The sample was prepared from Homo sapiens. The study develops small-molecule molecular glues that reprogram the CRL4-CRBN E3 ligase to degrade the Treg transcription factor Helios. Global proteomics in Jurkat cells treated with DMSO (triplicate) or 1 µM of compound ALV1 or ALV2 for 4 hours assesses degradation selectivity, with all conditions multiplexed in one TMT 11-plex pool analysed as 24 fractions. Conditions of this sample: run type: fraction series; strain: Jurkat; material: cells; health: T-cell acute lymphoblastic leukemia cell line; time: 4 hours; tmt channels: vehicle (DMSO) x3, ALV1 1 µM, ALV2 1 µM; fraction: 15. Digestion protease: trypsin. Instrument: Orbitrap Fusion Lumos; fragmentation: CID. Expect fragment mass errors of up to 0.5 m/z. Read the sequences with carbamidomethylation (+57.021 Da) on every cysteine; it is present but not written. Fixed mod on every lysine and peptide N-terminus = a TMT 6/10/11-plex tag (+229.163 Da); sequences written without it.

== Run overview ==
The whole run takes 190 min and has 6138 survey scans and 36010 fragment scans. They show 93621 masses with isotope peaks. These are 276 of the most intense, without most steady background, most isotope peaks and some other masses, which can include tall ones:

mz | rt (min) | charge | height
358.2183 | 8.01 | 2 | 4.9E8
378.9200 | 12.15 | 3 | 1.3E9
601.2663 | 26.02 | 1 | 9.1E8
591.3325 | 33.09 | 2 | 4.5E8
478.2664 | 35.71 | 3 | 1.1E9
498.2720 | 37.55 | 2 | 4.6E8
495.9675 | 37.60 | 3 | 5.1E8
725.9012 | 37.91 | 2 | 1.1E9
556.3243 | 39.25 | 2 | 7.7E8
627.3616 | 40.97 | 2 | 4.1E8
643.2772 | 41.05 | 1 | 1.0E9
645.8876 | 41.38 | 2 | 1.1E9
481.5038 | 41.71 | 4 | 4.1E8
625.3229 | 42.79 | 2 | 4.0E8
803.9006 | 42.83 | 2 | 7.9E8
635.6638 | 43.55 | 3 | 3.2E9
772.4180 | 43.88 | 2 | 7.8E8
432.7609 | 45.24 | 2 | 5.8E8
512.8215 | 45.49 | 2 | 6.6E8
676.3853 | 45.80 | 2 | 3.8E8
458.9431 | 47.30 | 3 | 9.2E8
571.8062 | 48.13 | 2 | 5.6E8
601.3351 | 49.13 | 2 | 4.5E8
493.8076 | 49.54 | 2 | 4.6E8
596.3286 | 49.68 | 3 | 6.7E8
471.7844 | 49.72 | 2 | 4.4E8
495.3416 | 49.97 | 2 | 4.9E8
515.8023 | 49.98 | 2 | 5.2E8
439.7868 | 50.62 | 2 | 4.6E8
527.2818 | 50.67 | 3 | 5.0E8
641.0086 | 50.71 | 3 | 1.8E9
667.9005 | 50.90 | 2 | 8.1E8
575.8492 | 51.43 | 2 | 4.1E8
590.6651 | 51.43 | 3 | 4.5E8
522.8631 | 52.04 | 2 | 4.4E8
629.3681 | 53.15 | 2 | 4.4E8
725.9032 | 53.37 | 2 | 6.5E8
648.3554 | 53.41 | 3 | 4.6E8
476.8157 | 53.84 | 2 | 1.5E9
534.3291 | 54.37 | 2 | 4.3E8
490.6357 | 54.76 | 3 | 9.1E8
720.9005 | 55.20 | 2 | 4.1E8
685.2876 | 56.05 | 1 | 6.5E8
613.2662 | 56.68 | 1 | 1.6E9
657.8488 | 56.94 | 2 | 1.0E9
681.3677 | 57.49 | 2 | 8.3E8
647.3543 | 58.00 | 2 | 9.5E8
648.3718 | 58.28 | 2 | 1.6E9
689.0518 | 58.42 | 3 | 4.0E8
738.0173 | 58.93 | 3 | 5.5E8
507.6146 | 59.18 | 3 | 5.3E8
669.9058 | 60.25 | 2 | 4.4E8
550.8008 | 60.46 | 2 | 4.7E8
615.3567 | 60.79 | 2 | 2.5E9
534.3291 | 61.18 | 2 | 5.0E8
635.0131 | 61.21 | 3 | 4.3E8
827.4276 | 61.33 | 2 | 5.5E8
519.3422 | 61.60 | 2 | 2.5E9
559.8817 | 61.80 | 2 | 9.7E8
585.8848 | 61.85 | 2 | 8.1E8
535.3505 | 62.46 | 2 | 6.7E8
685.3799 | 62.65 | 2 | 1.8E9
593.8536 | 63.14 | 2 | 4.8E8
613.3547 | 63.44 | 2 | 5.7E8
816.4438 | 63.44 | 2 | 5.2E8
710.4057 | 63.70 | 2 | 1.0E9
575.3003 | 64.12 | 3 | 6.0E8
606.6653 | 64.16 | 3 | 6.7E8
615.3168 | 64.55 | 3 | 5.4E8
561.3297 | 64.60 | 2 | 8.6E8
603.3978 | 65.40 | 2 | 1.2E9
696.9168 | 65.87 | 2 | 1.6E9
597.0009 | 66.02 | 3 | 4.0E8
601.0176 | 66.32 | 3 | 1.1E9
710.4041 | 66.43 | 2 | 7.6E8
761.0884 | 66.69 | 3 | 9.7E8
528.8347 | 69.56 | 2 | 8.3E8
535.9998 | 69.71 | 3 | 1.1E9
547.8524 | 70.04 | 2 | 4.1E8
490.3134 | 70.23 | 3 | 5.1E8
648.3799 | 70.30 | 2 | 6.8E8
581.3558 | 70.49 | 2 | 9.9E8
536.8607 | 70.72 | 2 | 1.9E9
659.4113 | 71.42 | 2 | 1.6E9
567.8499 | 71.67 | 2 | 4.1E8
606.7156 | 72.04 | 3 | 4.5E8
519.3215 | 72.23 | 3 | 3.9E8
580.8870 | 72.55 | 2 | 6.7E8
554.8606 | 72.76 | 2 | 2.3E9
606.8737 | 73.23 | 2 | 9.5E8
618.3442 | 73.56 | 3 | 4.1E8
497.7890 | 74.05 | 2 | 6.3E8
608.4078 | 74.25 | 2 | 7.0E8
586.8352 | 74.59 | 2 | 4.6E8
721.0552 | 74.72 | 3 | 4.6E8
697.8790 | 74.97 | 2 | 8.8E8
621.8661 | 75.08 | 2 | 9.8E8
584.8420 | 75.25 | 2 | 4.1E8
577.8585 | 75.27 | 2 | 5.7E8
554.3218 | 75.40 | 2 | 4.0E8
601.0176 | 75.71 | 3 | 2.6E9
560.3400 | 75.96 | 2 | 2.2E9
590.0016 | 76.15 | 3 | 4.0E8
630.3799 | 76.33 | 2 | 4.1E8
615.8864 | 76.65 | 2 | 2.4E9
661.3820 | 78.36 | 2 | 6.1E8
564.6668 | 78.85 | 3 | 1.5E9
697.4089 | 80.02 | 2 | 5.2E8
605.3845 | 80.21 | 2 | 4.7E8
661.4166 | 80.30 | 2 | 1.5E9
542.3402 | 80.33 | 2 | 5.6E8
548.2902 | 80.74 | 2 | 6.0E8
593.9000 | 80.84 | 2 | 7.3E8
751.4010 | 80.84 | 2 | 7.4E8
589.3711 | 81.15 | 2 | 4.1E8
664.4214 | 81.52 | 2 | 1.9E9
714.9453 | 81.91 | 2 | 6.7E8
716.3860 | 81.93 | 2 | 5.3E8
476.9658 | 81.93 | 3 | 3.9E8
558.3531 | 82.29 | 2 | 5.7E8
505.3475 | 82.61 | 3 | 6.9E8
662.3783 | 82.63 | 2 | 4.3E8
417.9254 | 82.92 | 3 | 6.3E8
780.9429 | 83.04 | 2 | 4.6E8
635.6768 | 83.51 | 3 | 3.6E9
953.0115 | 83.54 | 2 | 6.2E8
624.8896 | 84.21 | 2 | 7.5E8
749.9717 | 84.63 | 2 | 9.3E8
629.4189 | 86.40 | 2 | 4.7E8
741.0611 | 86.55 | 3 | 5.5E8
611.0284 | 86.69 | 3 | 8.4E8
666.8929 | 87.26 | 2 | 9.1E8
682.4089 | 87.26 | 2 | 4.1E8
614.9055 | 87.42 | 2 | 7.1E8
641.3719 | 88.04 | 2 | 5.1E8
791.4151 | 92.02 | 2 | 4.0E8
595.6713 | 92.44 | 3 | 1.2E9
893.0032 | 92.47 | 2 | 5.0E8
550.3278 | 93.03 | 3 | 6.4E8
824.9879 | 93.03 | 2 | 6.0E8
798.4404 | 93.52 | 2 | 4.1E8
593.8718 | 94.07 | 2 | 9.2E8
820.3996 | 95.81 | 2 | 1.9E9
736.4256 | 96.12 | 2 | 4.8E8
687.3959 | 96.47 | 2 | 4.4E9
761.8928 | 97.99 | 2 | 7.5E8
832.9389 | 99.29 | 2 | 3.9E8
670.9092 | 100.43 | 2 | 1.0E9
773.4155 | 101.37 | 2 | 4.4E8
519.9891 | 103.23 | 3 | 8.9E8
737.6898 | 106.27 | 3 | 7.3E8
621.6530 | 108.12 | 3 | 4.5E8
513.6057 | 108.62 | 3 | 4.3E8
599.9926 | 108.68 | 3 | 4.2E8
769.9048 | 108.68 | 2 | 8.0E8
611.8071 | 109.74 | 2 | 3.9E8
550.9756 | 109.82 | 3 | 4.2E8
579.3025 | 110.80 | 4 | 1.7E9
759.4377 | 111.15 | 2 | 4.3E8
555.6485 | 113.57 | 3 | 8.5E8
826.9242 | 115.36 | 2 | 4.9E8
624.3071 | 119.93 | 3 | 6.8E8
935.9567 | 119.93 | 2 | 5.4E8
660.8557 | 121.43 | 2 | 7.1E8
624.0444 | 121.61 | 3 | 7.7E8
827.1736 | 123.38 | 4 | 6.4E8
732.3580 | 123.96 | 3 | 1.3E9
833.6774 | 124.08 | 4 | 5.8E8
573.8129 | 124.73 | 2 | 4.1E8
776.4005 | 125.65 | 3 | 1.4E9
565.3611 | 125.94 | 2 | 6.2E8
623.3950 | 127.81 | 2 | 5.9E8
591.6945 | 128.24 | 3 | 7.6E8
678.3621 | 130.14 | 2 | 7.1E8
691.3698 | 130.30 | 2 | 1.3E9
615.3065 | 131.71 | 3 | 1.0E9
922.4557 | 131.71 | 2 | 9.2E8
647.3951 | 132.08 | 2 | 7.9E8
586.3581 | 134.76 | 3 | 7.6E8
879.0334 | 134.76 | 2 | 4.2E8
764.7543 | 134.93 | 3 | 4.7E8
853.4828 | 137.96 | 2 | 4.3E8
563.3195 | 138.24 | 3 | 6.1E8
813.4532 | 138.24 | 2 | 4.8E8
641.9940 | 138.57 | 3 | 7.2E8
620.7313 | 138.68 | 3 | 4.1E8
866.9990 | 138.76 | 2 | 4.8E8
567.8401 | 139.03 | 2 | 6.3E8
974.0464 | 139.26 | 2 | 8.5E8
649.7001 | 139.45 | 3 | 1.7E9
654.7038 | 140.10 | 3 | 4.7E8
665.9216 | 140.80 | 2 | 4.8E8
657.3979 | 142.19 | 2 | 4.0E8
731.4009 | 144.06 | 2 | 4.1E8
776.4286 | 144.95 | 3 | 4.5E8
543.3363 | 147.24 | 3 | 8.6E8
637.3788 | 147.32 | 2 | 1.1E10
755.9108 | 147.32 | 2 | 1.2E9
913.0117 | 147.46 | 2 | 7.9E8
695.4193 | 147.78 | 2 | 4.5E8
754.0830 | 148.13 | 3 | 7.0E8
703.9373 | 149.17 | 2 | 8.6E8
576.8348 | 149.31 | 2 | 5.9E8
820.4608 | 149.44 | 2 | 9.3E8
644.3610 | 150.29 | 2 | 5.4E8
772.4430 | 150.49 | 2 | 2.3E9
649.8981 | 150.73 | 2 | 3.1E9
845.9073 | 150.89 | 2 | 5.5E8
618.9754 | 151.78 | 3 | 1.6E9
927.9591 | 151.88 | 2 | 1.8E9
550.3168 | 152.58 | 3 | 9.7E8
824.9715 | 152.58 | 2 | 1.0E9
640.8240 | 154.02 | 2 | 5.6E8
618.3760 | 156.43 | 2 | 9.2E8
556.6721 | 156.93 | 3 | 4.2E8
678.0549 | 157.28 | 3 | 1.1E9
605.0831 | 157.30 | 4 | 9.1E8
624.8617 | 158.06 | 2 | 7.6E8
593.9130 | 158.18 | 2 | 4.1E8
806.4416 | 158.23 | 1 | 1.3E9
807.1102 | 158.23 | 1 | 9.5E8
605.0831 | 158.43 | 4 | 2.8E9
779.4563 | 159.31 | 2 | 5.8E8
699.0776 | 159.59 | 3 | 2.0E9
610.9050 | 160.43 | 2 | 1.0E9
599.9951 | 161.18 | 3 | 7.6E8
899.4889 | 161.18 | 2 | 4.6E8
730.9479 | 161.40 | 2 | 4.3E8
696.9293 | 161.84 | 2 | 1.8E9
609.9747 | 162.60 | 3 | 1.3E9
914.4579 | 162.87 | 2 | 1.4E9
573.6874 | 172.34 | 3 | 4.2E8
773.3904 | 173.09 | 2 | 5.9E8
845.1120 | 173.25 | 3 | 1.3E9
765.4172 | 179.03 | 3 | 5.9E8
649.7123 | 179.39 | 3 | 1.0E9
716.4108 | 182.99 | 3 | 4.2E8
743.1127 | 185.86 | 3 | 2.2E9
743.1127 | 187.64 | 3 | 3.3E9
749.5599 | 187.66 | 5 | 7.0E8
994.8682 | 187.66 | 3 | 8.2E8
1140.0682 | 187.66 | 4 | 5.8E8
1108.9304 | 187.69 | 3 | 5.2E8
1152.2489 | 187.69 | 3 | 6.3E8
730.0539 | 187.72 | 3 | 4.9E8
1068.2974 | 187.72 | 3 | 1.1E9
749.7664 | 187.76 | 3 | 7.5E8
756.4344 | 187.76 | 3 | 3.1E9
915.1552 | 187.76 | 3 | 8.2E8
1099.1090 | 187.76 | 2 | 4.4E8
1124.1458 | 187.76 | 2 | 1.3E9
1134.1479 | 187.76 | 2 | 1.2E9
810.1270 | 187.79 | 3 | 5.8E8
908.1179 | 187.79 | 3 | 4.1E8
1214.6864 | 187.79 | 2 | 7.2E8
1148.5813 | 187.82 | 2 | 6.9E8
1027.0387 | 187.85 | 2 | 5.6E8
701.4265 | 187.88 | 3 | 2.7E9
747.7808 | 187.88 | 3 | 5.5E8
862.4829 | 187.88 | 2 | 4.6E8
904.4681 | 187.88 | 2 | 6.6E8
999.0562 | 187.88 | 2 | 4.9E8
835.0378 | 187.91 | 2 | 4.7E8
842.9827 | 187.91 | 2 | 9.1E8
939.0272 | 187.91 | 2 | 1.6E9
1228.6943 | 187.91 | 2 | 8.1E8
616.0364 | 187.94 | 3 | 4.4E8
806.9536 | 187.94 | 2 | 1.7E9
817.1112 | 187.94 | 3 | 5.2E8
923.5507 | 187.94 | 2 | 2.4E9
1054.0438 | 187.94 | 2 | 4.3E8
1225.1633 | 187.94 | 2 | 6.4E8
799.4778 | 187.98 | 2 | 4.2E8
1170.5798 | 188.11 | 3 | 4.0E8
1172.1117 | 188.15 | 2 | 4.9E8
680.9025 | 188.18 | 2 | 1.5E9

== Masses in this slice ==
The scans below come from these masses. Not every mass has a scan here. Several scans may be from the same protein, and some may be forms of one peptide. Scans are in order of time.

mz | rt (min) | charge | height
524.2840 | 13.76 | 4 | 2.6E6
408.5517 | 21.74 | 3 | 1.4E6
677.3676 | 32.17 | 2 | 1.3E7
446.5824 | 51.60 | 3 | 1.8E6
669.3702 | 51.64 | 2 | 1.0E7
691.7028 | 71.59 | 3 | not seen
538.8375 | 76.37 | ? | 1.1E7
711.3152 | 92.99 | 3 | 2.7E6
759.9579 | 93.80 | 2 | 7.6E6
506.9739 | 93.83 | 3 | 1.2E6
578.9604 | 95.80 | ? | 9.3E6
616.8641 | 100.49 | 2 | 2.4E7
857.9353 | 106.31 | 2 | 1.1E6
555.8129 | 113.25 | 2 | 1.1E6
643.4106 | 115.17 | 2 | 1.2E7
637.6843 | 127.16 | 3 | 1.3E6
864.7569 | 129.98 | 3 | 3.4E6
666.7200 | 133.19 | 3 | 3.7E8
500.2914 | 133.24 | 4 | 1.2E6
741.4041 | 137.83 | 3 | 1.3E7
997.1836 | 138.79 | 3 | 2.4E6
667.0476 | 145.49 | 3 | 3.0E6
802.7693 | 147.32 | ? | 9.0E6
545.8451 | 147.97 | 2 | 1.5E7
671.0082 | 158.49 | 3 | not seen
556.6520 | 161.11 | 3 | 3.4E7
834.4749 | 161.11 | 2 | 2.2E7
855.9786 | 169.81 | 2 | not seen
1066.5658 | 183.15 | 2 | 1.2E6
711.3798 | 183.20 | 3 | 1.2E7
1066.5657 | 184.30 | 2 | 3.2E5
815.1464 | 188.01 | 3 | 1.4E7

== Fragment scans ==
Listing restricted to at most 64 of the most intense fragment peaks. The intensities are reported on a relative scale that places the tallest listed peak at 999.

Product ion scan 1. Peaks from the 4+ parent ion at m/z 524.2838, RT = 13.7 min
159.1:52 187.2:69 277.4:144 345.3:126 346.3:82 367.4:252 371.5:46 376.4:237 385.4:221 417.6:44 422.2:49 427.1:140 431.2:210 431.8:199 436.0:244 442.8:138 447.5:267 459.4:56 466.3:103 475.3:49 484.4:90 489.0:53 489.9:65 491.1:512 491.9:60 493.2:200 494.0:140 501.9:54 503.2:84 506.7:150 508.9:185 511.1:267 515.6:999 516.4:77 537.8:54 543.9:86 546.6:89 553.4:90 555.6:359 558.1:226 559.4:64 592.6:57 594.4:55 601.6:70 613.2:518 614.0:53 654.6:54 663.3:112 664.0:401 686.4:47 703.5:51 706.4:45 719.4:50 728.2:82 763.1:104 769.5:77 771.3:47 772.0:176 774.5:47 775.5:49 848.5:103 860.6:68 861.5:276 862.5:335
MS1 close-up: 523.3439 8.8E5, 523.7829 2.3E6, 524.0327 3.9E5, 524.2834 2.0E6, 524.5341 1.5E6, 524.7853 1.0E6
Marked peaks:
m/z 376.4: y1 +K
m/z 447.5: y3++ +CK
m/z 491.1: y4++ +S
m/z 555.6: y5++ +E
m/z 613.2: y6++ +D
m/z 663.3: y7++ +T
m/z 442.8: y7+++
m/z 728.2: y8++ +E
m/z 771.3: y9++ +S
m/z 543.9: y10+++ +S
m/z 466.3: b2 +HV
m/z 553.4: b3 +S
m/z 277.4: b3++
m/z 769.5: b5 +SE
m/z 385.4: b5++
m/z 436.0: b6++ +T
m/z 493.2: b7++ +D
m/z 558.1: b8++ +E
m/z 484.4: b7-H2O++
m/z 367.4: b1 or y2++
Match: HVSSETDESCKK
Probability correct: 0.99

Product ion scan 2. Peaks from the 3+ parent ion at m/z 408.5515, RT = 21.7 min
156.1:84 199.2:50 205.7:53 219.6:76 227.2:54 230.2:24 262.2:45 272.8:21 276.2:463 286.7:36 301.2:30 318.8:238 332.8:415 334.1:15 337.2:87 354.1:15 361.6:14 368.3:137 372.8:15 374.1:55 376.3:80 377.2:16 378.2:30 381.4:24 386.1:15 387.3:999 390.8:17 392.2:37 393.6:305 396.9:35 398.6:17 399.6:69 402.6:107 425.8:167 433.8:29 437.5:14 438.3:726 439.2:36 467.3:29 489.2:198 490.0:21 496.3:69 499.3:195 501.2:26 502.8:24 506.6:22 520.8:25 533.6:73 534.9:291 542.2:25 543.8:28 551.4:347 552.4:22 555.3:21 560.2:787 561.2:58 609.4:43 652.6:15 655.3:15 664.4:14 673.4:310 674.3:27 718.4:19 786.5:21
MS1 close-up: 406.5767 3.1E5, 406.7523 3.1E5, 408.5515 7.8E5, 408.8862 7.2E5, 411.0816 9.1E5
Marked peaks:
m/z 156.1: y1 +H
m/z 227.2: y2 +A
m/z 374.1: y3 +M(+15.99)
m/z 489.2: y4 +D
m/z 560.2: y5 +A
m/z 673.4: y6 +L
m/z 337.2: y6++
m/z 786.5: y7 +L
m/z 393.6: y7++
m/z 301.2: b1 +A
m/z 438.3: b2 +H
m/z 551.4: b3 +L
m/z 276.2: b3++
m/z 664.4: b4 +L
m/z 332.8: b4++
m/z 368.3: b5++ +A
m/z 425.8: b6++ +D
m/z 499.3: b7++ +M(+15.99)
m/z 534.9: b8++ +A
m/z 542.2: y5-H2O
m/z 402.6: prec-H2O+++
m/z 439.2: b2 isotope
m/z 490.0: y4 isotope
m/z 552.4: b3 isotope
m/z 561.2: y5 isotope
m/z 674.3: y6 isotope
Match: AHLLADM(+15.99)AH
Probability correct: 0.99

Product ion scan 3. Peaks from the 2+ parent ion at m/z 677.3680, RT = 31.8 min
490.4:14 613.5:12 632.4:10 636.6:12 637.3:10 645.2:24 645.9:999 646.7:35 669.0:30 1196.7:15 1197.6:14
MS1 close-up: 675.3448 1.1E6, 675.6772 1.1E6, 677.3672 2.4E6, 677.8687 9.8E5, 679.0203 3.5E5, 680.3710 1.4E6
Marked peaks:
m/z 490.4: y2 +NK
Match: M(+15.99)GMAVENK
Probability correct: 0.40
Lower-ranked matches: MGM(+15.99)AVENK, 0.25
The site of the modification is ambiguous.

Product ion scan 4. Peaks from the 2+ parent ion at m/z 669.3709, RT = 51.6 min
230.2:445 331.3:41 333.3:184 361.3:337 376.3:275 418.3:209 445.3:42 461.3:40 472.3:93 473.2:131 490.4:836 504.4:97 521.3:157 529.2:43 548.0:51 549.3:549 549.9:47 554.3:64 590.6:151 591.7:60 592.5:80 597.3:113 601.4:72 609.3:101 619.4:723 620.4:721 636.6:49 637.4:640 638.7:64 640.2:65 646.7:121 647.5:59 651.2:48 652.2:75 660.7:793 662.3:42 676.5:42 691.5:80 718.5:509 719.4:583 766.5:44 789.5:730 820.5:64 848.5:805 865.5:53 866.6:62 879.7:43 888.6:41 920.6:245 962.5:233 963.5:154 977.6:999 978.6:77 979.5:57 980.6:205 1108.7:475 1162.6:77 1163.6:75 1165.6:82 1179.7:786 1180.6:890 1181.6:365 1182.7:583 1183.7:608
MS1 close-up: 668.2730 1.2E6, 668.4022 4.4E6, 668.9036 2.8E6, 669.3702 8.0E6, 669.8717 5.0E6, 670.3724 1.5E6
Marked peaks:
m/z 376.3: y1 +K
m/z 490.4: y2 +N
m/z 619.4: y3 +E
m/z 718.5: y4 +V
m/z 789.5: y5 +A
m/z 920.6: y6 +M
m/z 977.6: y7 +G
m/z 361.3: b1 +M
m/z 418.3: b2 +G
m/z 549.3: b3 +M
m/z 719.4: b5 +AV
m/z 848.5: b6 +E
m/z 962.5: b7 +N
m/z 472.3: y2-H2O
m/z 473.2: y2-NH3
m/z 601.4: y3-H2O
m/z 333.3: a1
m/z 521.3: a3
m/z 592.5: a4
m/z 691.5: a5
m/z 820.5: a6
m/z 660.7: prec-H2O++
m/z 963.5: b7 isotope
m/z 978.6: y7 isotope
Match: MGMAVENK
Probability correct: 0.99

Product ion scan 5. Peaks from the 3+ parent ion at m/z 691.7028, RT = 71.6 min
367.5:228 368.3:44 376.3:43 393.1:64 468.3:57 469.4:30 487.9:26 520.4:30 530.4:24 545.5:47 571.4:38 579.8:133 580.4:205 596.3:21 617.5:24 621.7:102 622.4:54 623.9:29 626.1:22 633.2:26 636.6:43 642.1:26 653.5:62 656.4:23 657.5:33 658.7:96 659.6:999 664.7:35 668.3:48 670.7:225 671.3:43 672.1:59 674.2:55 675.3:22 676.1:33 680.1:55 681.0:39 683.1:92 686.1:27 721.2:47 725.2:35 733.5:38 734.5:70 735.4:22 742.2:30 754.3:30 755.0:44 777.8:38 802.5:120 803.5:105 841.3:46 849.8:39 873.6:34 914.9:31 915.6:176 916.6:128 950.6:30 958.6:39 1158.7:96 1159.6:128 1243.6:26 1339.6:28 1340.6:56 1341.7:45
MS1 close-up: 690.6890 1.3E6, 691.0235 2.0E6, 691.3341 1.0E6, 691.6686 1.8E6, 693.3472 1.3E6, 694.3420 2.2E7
Marked peaks:
m/z 530.4: y4
m/z 873.6: y7 +SQQ
m/z 487.9: y8++ +T
m/z 1158.7: y10 +PS
m/z 579.8: y10++
m/z 636.6: y11++ +L
m/z 545.5: b3 +SVE
m/z 802.5: b6 +LSG
m/z 915.6: b7 +L
m/z 376.3: y3-NH3
m/z 658.7: b4 or y5
m/z 916.6: b7 isotope
Match: SVELSGLPSTSQQHFAR
Probability correct: 0.99

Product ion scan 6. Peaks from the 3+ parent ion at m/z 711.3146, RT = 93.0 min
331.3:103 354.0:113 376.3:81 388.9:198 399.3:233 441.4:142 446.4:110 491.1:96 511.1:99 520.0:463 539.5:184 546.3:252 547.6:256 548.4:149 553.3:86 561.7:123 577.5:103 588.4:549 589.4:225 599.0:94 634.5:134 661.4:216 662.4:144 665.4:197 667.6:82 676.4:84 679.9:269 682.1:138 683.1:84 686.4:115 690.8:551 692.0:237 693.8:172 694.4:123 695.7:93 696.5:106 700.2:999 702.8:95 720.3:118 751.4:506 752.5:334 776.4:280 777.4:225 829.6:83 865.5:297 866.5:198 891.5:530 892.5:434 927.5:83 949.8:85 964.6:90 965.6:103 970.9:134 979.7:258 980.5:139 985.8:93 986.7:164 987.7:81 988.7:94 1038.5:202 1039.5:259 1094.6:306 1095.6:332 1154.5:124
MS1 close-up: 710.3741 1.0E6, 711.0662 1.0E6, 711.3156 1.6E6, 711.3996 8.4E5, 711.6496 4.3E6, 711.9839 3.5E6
Marked peaks:
m/z 399.3: y3 +SHR
m/z 546.3: y4 +F
m/z 661.4: y5 +D
m/z 331.3: y5++
m/z 776.4: y6 +D
m/z 388.9: y6++
m/z 891.5: y7 +D
m/z 446.4: y7++
m/z 1038.5: y8 +F
m/z 520.0: y8++
m/z 577.5: y9++ +D
m/z 634.5: y10++ +N
m/z 441.4: b2 +PN
m/z 588.4: b3 +F
m/z 751.4: b4 +Y
m/z 865.5: b5 +N
m/z 1094.6: b7 +ND
m/z 979.7: b14++ or b6
m/z 589.4: b3 isotope
m/z 866.5: b5 isotope
Match: PNFYNNDFDDDFSHR
Probability correct: 0.99

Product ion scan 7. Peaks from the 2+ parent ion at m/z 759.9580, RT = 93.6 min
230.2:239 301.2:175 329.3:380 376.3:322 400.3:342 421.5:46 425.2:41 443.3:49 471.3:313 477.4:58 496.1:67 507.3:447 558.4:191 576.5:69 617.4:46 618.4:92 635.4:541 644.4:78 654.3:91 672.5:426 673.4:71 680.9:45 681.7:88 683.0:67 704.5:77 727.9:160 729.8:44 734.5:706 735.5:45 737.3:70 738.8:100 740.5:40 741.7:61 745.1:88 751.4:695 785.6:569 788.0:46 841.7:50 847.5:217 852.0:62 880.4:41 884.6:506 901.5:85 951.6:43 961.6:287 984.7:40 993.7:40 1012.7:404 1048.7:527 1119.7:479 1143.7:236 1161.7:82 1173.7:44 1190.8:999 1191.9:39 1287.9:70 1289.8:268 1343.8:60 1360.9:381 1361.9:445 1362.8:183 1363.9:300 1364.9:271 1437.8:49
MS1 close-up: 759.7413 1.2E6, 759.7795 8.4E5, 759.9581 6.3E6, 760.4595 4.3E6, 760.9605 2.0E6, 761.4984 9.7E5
Marked peaks:
m/z 376.3: y1 +K
m/z 507.3: y2 +M
m/z 635.4: y3 +Q
m/z 734.5: y4 +V
m/z 847.5: y5 +I
m/z 961.6: y6 +N
m/z 1048.7: y7 +S
m/z 1119.7: y8 +A
m/z 1190.8: y9 +A
m/z 329.3: b1 +V
m/z 400.3: b2 +A
m/z 471.3: b3 +A
m/z 558.4: b4 +S
m/z 672.5: b5 +N
m/z 785.6: b6 +I
m/z 884.6: b7 +V
m/z 1012.7: b8 +Q
m/z 1143.7: b9 +M
m/z 617.4: y3-H2O
m/z 618.4: y3-NH3
m/z 1173.7: y9-NH3
m/z 654.3: b5-H2O
m/z 301.2: a1
m/z 443.3: a3
m/z 644.4: a5
m/z 984.7: a8
m/z 751.4: prec-H2O++
m/z 673.4: b5 isotope
m/z 735.5: y4 isotope
m/z 1191.9: y9 isotope
Match: VAASNIVQMK
Probability correct: 0.99

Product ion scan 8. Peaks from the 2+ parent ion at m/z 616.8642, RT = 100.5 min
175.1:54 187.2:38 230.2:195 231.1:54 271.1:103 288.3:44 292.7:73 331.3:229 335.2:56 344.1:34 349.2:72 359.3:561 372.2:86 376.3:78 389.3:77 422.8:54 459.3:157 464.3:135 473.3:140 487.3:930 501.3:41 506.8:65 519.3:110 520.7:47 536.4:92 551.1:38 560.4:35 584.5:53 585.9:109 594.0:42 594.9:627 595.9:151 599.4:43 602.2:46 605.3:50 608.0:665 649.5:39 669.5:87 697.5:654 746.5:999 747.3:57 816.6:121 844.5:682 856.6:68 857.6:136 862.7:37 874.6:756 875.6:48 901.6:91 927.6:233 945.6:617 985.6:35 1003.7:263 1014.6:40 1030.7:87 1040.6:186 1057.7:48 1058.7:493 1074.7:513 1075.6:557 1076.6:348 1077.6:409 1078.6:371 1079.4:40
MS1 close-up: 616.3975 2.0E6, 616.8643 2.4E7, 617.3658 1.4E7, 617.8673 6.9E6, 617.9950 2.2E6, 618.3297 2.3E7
Marked peaks:
m/z 175.1: y1 +R
m/z 288.3: y2 +L
m/z 389.3: y3 +T
m/z 536.4: y4 +F
m/z 649.5: y5 +L
m/z 746.5: y6 +P
m/z 874.6: y7 +Q
m/z 359.3: b1 +E
m/z 487.3: b2 +Q
m/z 584.5: b3 +P
m/z 697.5: b4 +L
m/z 844.5: b5 +F
m/z 945.6: b6 +T
m/z 1058.7: b7 +L
m/z 372.2: y3-NH3
m/z 519.3: y4-NH3
m/z 856.6: y7-H2O
m/z 857.6: y7-NH3
m/z 927.6: b6-H2O
m/z 1040.6: b7-H2O
m/z 331.3: a1
m/z 459.3: a2
m/z 669.5: a4
m/z 816.6: a5
m/z 1030.7: a7
m/z 608.0: prec-H2O++
m/z 875.6: y7 isotope
Match: EQPLFTLR
Probability correct: 0.99

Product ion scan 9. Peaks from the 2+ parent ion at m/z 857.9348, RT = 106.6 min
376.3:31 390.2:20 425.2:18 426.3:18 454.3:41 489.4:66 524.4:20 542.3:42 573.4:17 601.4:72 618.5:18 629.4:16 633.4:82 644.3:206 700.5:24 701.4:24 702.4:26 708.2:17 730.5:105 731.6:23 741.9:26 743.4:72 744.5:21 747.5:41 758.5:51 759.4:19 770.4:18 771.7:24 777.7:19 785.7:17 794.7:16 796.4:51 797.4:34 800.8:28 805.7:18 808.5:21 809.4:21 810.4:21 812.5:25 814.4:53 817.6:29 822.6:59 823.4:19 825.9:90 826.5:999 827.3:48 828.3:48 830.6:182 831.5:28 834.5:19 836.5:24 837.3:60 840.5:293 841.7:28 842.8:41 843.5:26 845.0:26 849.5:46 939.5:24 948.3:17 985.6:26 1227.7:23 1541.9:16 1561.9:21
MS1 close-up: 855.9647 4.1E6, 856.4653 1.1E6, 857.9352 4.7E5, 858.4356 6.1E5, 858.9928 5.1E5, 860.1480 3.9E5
Marked peaks: no ion series assigned
Match: no confident match

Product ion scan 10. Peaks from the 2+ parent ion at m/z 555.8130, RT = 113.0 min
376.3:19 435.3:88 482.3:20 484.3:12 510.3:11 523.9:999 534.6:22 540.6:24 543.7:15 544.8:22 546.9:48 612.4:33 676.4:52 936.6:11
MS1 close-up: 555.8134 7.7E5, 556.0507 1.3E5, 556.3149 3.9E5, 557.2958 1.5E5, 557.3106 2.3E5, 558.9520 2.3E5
Marked peaks:
m/z 435.3: y3 +FLR
m/z 676.4: b4
m/z 936.6: b6 +FL
m/z 546.9: prec-H2O++
Match: M(+15.99)LADFLR
Probability correct: 0.80
Lower-ranked matches: M(+15.99)IADFLR, 0.10
Leucine and isoleucine cannot be told apart here.

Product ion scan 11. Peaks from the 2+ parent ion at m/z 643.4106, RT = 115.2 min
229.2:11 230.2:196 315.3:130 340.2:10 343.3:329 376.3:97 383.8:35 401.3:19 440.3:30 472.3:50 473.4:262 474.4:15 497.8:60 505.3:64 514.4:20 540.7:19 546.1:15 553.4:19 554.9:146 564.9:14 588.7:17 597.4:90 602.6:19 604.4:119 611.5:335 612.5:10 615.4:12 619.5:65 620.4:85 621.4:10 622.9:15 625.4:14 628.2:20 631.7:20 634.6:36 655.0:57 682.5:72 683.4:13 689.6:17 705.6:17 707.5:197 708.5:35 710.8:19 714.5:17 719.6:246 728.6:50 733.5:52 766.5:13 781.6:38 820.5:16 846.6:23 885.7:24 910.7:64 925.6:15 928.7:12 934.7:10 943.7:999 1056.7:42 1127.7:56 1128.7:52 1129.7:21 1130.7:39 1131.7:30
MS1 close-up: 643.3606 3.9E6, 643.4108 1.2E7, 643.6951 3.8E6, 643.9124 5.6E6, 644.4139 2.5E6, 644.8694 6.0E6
Marked peaks:
m/z 376.3: y1 +K
m/z 505.3: y2 +E
m/z 604.4: y3 +V
m/z 733.5: y4 +E
m/z 846.6: y5 +L
m/z 943.7: y6 +P
m/z 472.3: y6++
m/z 343.3: b1 +L
m/z 440.3: b2 +P
m/z 682.5: b4 +LE
m/z 781.6: b5 +V
m/z 910.7: b6 +E
m/z 315.3: a1
m/z 634.6: prec-H2O++
m/z 683.4: b4 isotope
Match: LPLEVEK
Probability correct: 0.99

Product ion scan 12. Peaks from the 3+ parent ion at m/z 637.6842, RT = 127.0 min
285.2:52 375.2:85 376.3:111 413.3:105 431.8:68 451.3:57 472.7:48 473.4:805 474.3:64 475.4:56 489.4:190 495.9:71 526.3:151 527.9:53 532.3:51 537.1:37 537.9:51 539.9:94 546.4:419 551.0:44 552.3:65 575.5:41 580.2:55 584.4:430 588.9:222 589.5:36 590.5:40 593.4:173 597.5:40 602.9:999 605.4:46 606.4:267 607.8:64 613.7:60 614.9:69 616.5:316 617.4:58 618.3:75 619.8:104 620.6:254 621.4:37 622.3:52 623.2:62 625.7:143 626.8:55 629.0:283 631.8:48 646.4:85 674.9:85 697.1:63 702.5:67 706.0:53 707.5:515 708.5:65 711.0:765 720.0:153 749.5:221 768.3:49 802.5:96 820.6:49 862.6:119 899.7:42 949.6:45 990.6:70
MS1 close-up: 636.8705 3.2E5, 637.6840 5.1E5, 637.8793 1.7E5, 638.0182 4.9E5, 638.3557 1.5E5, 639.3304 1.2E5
Marked peaks:
m/z 376.3: y1 +K
m/z 473.4: y2 +P
m/z 620.6: y3 +F
m/z 707.5: y4 +S
m/z 820.6: y5 +I
m/z 749.5: b5
m/z 375.2: b5++
m/z 862.6: b6 +L
m/z 431.8: b6++
m/z 489.4: b7++ +D
m/z 546.4: b8++ +N
m/z 602.9: b9++ +I
m/z 646.4: b10++ +S
m/z 720.0: b11++ +F
m/z 802.5: y5-H2O
m/z 616.5: b4-H2O
m/z 711.0: b11-H2O++
m/z 606.4: a4
m/z 474.3: y2 isotope
m/z 621.4: y3 isotope
m/z 708.5: y4 isotope
Match: N(-17.03)GIHDLDNISFPK
Probability correct: 0.70

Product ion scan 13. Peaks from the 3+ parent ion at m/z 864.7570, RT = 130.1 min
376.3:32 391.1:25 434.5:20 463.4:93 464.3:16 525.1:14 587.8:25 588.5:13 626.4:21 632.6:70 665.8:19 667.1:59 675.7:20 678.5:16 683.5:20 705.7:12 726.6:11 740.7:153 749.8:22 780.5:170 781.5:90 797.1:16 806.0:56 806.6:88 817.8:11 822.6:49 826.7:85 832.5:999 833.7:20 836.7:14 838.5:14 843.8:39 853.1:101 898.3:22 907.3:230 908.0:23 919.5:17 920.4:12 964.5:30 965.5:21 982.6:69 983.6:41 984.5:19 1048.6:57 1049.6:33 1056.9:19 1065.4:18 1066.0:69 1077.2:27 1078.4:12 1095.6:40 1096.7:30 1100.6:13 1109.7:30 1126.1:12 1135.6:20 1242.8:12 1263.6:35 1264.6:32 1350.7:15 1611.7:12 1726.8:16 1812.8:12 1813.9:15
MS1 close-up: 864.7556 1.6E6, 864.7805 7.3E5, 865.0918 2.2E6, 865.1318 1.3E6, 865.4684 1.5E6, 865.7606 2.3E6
Marked peaks:
m/z 376.3: y1 +K
m/z 463.4: y2 +S
m/z 626.4: y3 +Y
m/z 683.5: y4 +G
m/z 780.5: y5 +P
m/z 434.5: y6++ +S
m/z 982.6: y7 +D
m/z 1095.6: y8 +L
m/z 919.5: b6
m/z 1048.6: b7 +E
m/z 1135.6: b8 +S
m/z 1263.6: b10 +GA
m/z 632.6: b10++
m/z 1350.7: b11 +S
m/z 675.7: b11++
m/z 806.0: b13++ +FL
m/z 907.3: b15++ +DS
m/z 964.5: y7-H2O
m/z 667.1: b11-H2O++
m/z 740.7: b12-H2O++
m/z 464.3: y2 isotope
m/z 781.5: y5 isotope
m/z 920.4: b6 isotope
m/z 983.6: y7 isotope
m/z 1049.6: b7 isotope
m/z 1096.7: y8 isotope
m/z 1264.6: b10 isotope
Match: AESECLESGASFLDSPGYSK
Probability correct: 0.99

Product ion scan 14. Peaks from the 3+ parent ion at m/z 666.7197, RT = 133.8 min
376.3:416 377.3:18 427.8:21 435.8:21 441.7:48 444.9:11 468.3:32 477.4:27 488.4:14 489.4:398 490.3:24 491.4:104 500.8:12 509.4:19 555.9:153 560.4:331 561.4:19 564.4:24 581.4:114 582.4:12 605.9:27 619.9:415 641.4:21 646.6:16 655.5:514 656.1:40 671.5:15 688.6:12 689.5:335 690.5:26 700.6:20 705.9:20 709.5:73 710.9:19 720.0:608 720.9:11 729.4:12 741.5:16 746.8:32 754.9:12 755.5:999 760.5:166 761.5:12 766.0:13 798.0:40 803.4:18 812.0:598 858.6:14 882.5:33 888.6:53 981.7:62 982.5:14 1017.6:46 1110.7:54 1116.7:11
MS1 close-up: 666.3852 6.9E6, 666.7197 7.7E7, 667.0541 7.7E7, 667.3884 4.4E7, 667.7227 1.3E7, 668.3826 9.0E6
Marked peaks:
m/z 376.3: y1 +K
m/z 489.4: y2 +L
m/z 560.4: y3 +A
m/z 689.5: y4 +E
m/z 760.5: y5 +A
m/z 888.6: y6 +Q
m/z 1017.6: y7 +E
m/z 1116.7: y8 +V
m/z 709.5: y11++ +PGF
m/z 468.3: b2 +TH
m/z 581.4: b3 +L
m/z 882.5: b6 +PGF
m/z 441.7: b6++
m/z 981.7: b7 +V
m/z 491.4: b7++
m/z 1110.7: b8 +E
m/z 555.9: b8++
m/z 619.9: b9++ +Q
m/z 655.5: b10++ +A
m/z 720.0: b11++ +E
m/z 755.5: b12++ +A
m/z 812.0: b13++ +L
m/z 377.3: y1 isotope
m/z 490.3: y2 isotope
m/z 561.4: y3 isotope
m/z 582.4: b3 isotope
m/z 690.5: y4 isotope
m/z 761.5: y5 isotope
m/z 982.5: b7 isotope
Match: THLPGFVEQAEALK
Probability correct: 0.99

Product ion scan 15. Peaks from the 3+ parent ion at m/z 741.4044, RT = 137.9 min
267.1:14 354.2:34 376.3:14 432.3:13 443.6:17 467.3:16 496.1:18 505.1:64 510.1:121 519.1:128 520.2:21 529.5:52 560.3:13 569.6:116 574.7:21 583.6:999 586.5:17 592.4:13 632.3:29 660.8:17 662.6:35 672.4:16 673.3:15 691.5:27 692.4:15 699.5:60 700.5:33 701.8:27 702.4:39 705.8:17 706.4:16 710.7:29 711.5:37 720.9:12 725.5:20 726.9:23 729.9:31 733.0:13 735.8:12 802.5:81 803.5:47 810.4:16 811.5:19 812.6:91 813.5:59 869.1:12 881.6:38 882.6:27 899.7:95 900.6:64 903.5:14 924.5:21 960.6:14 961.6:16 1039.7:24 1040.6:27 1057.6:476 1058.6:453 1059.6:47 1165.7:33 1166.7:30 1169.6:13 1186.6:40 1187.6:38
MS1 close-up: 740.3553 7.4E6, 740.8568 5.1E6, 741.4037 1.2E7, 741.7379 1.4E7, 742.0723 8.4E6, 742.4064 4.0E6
Marked peaks:
m/z 802.5: y7
m/z 960.6: y9 +GT
m/z 1057.6: y10 +P
m/z 529.5: y10++
m/z 1186.6: y11 +E
m/z 662.6: y12++ +H
m/z 699.5: b4
m/z 812.6: b5 +I
m/z 899.7: b6 +S
m/z 519.1: b7++ +H
m/z 1165.7: b8 +E
m/z 583.6: b8++
m/z 924.5: b15++
m/z 1040.6: y10-NH3
m/z 881.6: b6-H2O
m/z 510.1: b7-H2O++
m/z 700.5: b4 isotope
m/z 803.5: y7 isotope
m/z 813.5: b5 isotope
m/z 882.6: b6-H2O isotope
m/z 900.6: b6 isotope
m/z 1166.7: b8 isotope
Match: AVWLISHEPGTPLCGTVR
Probability correct: 0.99

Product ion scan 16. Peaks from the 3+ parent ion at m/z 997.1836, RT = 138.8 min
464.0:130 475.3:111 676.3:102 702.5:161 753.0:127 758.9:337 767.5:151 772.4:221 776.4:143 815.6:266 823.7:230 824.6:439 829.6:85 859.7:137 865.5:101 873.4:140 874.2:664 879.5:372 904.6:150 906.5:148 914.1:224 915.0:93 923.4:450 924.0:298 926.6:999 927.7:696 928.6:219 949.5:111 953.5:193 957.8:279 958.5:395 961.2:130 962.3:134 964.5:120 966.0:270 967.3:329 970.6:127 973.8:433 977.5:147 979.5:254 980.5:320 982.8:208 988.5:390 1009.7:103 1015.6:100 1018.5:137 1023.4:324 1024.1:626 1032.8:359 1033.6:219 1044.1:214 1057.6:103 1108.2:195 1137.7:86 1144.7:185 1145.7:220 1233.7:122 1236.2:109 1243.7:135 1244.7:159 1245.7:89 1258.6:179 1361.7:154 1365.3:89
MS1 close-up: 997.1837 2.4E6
Marked peaks:
m/z 475.3: y2 +VK
m/z 829.6: y6
m/z 926.6: y7 +P
m/z 464.0: y7++
m/z 1057.6: y8 +M
m/z 1144.7: y9 +S
m/z 1243.7: y10 +V
m/z 961.2: y16++
m/z 767.5: b12++
m/z 824.6: b13++ +N
m/z 874.2: b14++ +V
m/z 923.4: b15++ +V
m/z 967.3: b16++ +S
m/z 1032.8: b17++ +M
m/z 964.5: b7-H2O
m/z 815.6: b13-H2O++
m/z 927.7: y7 isotope
Match: ANVTGYFSPN(+0.98)DHNVVSMPPAADVK
Probability correct: 0.45
Lower-ranked matches: ANVTGYFSPNDHNVVSMPPAADVK via the M+1 peak, 0.25; ANVTGYFSPNDHN(+0.98)VVSMPPAADVK, 0.10
A deamidated peptide is hard to tell from a heavier isotope of the unmodified one.

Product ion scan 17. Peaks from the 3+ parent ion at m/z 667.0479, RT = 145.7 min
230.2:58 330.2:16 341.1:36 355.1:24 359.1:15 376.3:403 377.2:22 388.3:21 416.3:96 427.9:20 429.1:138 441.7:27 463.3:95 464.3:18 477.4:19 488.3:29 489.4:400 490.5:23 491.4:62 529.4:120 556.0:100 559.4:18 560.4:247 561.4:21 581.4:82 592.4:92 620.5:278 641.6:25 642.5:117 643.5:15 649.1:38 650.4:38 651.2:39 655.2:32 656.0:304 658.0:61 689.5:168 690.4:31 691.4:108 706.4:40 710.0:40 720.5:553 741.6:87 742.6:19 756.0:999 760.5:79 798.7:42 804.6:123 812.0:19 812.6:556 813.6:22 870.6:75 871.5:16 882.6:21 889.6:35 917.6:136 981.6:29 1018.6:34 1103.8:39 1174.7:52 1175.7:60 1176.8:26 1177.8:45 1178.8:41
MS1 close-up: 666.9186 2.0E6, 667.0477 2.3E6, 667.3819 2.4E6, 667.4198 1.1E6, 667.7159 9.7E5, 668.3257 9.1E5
Against scan 14, this peptide measures about 0.98 Da heavier. Recurring here: that scan's b7++, b8++, y1, y2, y3, y4, y5 and y11++.
Marked peaks:
m/z 376.3: y1 +K
m/z 489.4: y2 +L
m/z 560.4: y3 +A
m/z 689.5: y4 +E
m/z 760.5: y5 +A
m/z 889.6: y6 +Q(+0.98)
m/z 1018.6: y7 +E
m/z 710.0: y11++
m/z 581.4: b3 +THL
m/z 882.6: b6 +PGF
m/z 441.7: b6++
m/z 981.6: b7 +V
m/z 491.4: b7++
m/z 556.0: b8++ +E
m/z 620.5: b9++ +Q(+0.98)
m/z 656.0: b10++ +A
m/z 720.5: b11++ +E
m/z 756.0: b12++ +A
m/z 812.6: b13++ +L
m/z 377.2: y1 isotope
m/z 490.5: y2 isotope
m/z 561.4: y3 isotope
m/z 690.4: y4 isotope
Match: THLPGFVEQ(+0.98)AEALK
Probability correct: 0.98

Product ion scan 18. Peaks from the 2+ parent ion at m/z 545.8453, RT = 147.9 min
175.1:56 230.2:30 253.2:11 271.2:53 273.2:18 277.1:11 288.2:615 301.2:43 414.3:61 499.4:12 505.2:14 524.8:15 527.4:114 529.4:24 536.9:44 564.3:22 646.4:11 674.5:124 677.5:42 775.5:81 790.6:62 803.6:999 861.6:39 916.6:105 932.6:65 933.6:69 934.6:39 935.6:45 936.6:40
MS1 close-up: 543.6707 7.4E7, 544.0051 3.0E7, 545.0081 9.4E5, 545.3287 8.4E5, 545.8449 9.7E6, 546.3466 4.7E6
Marked peaks:
m/z 175.1: y1 +R
m/z 288.2: y2 +L
m/z 564.3: y4 +FE
m/z 677.5: y5 +L
m/z 790.6: y6 +L
m/z 301.2: b1 +A
m/z 414.3: b2 +L
m/z 527.4: b3 +L
m/z 674.5: b4 +F
m/z 803.6: b5 +E
m/z 916.6: b6 +L
m/z 271.2: y2-NH3
m/z 499.4: a3
m/z 775.5: a5
m/z 536.9: prec-H2O++
Match: ALLFELR
Probability correct: 0.99

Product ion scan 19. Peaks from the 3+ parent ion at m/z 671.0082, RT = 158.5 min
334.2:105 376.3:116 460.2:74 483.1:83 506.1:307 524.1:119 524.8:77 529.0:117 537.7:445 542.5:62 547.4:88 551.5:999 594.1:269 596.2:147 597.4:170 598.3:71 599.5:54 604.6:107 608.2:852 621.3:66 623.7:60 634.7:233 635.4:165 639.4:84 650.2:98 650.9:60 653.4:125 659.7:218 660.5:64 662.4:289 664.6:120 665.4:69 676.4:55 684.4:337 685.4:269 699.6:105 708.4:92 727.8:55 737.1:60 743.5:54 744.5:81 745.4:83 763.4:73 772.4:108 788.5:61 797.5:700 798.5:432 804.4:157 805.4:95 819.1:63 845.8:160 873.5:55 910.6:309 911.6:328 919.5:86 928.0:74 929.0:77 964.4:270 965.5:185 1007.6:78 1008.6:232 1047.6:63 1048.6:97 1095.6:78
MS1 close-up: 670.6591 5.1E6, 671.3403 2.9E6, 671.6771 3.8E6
Marked peaks:
m/z 597.4: y4
m/z 684.4: y5 +S
m/z 797.5: y6 +L
m/z 910.6: y7 +L
m/z 1047.6: y8 +H
m/z 604.6: y9++ +C
m/z 460.2: b2 +MV
m/z 547.4: b3 +S
m/z 676.4: b4 +E
m/z 804.4: b5 +Q
m/z 964.4: b6 +C
m/z 551.5: b7++ +H
m/z 608.2: b8++ +L
m/z 664.6: b9++ +L
m/z 772.4: b11++ +SQ
m/z 598.3: y4 isotope
m/z 798.5: y6 isotope
m/z 805.4: b5 isotope
m/z 965.5: b6 isotope
Match: MVSEQCHLLSQFFR
Probability correct: 0.99

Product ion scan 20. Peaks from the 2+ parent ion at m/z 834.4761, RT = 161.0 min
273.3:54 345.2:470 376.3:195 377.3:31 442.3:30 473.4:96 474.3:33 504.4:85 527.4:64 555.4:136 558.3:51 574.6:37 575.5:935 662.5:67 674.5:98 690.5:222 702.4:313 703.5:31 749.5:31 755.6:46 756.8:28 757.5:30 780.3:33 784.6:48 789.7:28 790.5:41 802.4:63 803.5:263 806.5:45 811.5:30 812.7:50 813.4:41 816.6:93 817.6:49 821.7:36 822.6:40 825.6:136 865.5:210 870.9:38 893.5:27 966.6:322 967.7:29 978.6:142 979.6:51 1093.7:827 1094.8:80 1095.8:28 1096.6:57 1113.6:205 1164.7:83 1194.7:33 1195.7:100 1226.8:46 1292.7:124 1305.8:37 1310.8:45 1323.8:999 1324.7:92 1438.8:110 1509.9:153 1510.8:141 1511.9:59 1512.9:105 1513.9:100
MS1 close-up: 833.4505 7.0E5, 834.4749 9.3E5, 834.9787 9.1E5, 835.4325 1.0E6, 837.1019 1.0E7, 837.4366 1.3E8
Marked peaks:
m/z 376.3: y1 +K
m/z 504.4: y2 +Q
m/z 575.5: y3 +A
m/z 690.5: y4 +D
m/z 803.5: y5 +L
m/z 966.6: y6 +Y
m/z 1113.6: y7 +F
m/z 1226.8: y8 +L
m/z 1323.8: y9 +P
m/z 662.5: y9++
m/z 345.2: b1 +D
m/z 442.3: b2 +P
m/z 555.4: b3 +L
m/z 702.4: b4 +F
m/z 865.5: b5 +Y
m/z 978.6: b6 +L
m/z 1093.7: b7 +D
m/z 1164.7: b8 +A
m/z 1292.7: b9 +Q
m/z 558.3: y3-NH3
m/z 1096.6: y7-NH3
m/z 1305.8: y9-H2O
m/z 527.4: a3
m/z 674.5: a4
m/z 825.6: prec-H2O++
m/z 377.3: y1 isotope
m/z 703.5: b4 isotope
m/z 967.7: y6 isotope
m/z 979.6: b6 isotope
m/z 1094.8: b7 isotope
m/z 1324.7: y9 isotope
Match: DPLFYLDAQK
Probability correct: 0.99

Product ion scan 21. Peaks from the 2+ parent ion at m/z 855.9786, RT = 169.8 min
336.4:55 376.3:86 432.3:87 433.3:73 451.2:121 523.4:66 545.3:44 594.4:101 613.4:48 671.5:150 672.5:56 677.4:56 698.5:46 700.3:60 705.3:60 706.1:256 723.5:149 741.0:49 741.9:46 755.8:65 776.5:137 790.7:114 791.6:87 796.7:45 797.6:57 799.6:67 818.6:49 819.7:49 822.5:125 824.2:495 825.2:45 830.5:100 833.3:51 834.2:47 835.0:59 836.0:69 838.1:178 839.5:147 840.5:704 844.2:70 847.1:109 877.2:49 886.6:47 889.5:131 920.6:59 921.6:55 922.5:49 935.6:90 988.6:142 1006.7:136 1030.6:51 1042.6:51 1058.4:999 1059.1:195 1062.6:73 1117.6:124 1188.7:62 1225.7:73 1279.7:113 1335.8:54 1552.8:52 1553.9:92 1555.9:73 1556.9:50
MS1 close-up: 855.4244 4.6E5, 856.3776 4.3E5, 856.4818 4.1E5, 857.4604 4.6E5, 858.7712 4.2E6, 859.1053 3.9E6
Marked peaks:
m/z 376.3: y1 +K
m/z 523.4: y2 +F
m/z 594.4: y3 +A
m/z 723.5: y4 +E
m/z 822.5: y5 +V
m/z 935.6: y6 +L
m/z 1006.7: y7 +A
m/z 1279.7: y9 +CI
m/z 432.3: b2 +SD
m/z 705.3: b4 +CI
m/z 776.5: b5 +A
m/z 889.5: b6 +L
m/z 988.6: b7 +V
m/z 1117.6: b8 +E
m/z 1188.7: b9 +A
m/z 1335.8: b10 +F
m/z 677.4: a4
m/z 847.1: prec-H2O++
Match: SDCIALVEAFK
Probability correct: 0.99

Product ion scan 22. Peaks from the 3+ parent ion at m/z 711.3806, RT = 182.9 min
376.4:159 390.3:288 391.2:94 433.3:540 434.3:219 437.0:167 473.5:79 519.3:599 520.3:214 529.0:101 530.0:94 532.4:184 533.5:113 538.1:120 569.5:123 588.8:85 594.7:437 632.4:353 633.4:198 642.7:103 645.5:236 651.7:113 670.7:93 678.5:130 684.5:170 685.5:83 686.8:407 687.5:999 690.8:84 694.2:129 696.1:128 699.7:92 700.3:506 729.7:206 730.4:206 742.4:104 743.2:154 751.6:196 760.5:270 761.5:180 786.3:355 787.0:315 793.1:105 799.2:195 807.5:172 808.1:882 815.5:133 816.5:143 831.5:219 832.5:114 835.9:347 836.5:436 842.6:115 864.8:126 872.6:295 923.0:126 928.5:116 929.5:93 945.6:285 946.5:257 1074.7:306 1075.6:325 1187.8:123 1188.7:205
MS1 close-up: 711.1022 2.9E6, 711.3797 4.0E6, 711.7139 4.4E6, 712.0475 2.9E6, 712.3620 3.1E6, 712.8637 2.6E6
Marked peaks:
m/z 390.3: y3 +TNR
m/z 519.3: y4 +E
m/z 632.4: y5 +I
m/z 760.5: y6 +Q
m/z 831.5: y7 +A
m/z 945.6: y8 +N
m/z 473.5: y8++
m/z 569.5: b3 +LLL
m/z 684.5: b4 +D
m/z 815.5: b5 +M
m/z 872.6: b6 +G
m/z 1074.7: b8 +SD
m/z 538.1: b8++
m/z 1187.8: b9 +I
m/z 594.7: b9++
m/z 686.8: b11++ +NA
m/z 807.5: b13++ +QI
m/z 928.5: y8-NH3
m/z 529.0: b8-H2O++
m/z 391.2: y3 isotope
m/z 520.3: y4 isotope
m/z 685.5: b4 isotope
m/z 832.5: y7 isotope
Match: LLLDMGSDINAQIETNR
Probability correct: 0.99

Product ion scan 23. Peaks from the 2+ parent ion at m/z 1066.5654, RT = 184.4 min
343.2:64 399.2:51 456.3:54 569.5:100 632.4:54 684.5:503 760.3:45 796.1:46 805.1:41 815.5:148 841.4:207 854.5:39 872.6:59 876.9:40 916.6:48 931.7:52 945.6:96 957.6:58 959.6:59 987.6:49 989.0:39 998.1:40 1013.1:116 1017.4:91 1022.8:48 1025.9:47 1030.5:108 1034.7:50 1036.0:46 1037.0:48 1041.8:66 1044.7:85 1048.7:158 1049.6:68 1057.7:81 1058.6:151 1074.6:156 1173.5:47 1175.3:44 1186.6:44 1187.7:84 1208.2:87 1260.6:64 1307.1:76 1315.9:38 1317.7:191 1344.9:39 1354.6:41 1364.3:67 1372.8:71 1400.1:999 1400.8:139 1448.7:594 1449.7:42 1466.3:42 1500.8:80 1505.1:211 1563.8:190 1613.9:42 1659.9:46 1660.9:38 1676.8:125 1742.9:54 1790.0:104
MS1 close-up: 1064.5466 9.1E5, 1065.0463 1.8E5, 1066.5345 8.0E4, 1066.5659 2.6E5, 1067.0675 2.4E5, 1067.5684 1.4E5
The same neutral mass as scan 22, at another charge, but 2 min later. The peaks in common include scan 22's b4, b5, b6, b8, b9, y5, y6 and y8.
Marked peaks:
m/z 632.4: y5
m/z 760.3: y6 +Q
m/z 945.6: y8 +NA
m/z 1058.6: y9 +I
m/z 1173.5: y10 +D
m/z 1260.6: y11 +S
m/z 1317.7: y12 +G
m/z 1448.7: y13 +M
m/z 1563.8: y14 +D
m/z 1676.8: y15 +L
m/z 1790.0: y16 +L
m/z 343.2: b1 +L
m/z 456.3: b2 +L
m/z 569.5: b3 +L
m/z 684.5: b4 +D
m/z 815.5: b5 +M
m/z 872.6: b6 +G
m/z 959.6: b7 +S
m/z 1074.6: b8 +D
m/z 1187.7: b9 +I
m/z 1372.8: b11 +NA
m/z 1500.8: b12 +Q
m/z 1613.9: b13 +I
m/z 1742.9: b14 +E
m/z 1659.9: y15-NH3
m/z 854.5: b6-H2O
m/z 931.7: a7
m/z 1057.7: prec-H2O++
m/z 1449.7: y13 isotope
m/z 1660.9: y15-NH3 isotope
Match: LLLDMGSDINAQIETNR
Probability correct: 0.99

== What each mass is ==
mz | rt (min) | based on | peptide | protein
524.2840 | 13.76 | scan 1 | HVSSETDESCKK | RPRD1A
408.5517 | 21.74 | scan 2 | AHLLADM(+15.99)AH | SHMT2
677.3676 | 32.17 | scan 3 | M(+15.99)GMAVENK (only a guess) | EIF3M, if the peptide is right
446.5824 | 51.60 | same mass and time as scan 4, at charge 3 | MGMAVENK | EIF3M
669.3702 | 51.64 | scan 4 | MGMAVENK | EIF3M
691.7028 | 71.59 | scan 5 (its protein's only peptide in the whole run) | SVELSGLPSTSQQHFAR | BACH2 (rests on one peptide)
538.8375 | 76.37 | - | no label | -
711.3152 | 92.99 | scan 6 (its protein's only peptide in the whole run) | PNFYNNDFDDDFSHR | DNTTIP2 (rests on one peptide)
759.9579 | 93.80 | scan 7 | VAASNIVQMK | PSMB2
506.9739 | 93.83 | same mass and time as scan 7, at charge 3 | VAASNIVQMK | PSMB2
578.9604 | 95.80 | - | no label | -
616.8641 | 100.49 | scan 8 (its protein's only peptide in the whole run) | EQPLFTLR | AKIRIN2 (rests on one peptide)
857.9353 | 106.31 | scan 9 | no label | -
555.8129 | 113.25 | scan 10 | M(+15.99)LADFLR (I or L uncertain) | RPRD1A (or a close relative)
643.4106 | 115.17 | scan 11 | LPLEVEK | KRIT1
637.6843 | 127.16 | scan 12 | N(-17.03)GIHDLDNISFPK (uncertain) | PSMB2, if the peptide is right
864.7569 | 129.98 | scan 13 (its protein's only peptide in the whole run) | AESECLESGASFLDSPGYSK | ARHGAP32 (rests on one peptide)
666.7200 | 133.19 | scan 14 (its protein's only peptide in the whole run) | THLPGFVEQAEALK | PRDX5 (rests on one peptide)
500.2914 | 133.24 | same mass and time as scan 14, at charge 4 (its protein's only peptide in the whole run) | THLPGFVEQAEALK | PRDX5 (rests on one peptide)
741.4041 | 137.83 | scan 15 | AVWLISHEPGTPLCGTVR | AP5M1
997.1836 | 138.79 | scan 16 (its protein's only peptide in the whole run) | ANVTGYFSPN(+0.98)DHNVVSMPPAADVK (only a guess) | ARHGAP32, if the peptide is right (rests on one peptide)
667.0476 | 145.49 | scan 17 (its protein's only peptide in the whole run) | THLPGFVEQ(+0.98)AEALK | PRDX5 (rests on one peptide)
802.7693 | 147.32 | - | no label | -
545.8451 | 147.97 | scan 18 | ALLFELR | AP5M1
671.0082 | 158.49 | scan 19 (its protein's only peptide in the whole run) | MVSEQCHLLSQFFR | THADA (rests on one peptide)
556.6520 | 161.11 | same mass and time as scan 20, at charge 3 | DPLFYLDAQK | SLC27A4
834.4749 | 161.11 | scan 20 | DPLFYLDAQK | SLC27A4
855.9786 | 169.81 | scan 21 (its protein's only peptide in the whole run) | SDCIALVEAFK | TDRD9 (rests on one peptide)
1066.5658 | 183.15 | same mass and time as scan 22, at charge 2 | LLLDMGSDINAQIETNR | ANKHD1 (or a close relative)
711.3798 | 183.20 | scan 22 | LLLDMGSDINAQIETNR | ANKHD1 (or a close relative)
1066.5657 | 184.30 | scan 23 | LLLDMGSDINAQIETNR | ANKHD1 (or a close relative)
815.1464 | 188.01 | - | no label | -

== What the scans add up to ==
- Scans 1 and 10: 2 peptides of Regulation of nuclear pre-mRNA domain-containing protein 1A (RPRD1A, Q96P16). These scans cover residues 91-102 and 243-249 of its 312 residues. 1 of the peptides could also come from a close relative.
- Scans 15 and 18: 2 peptides of AP-5 complex subunit mu-1 (AP5M1, Q9H0R1). These scans cover residues 5-22 and 54-60 of its 490 residues.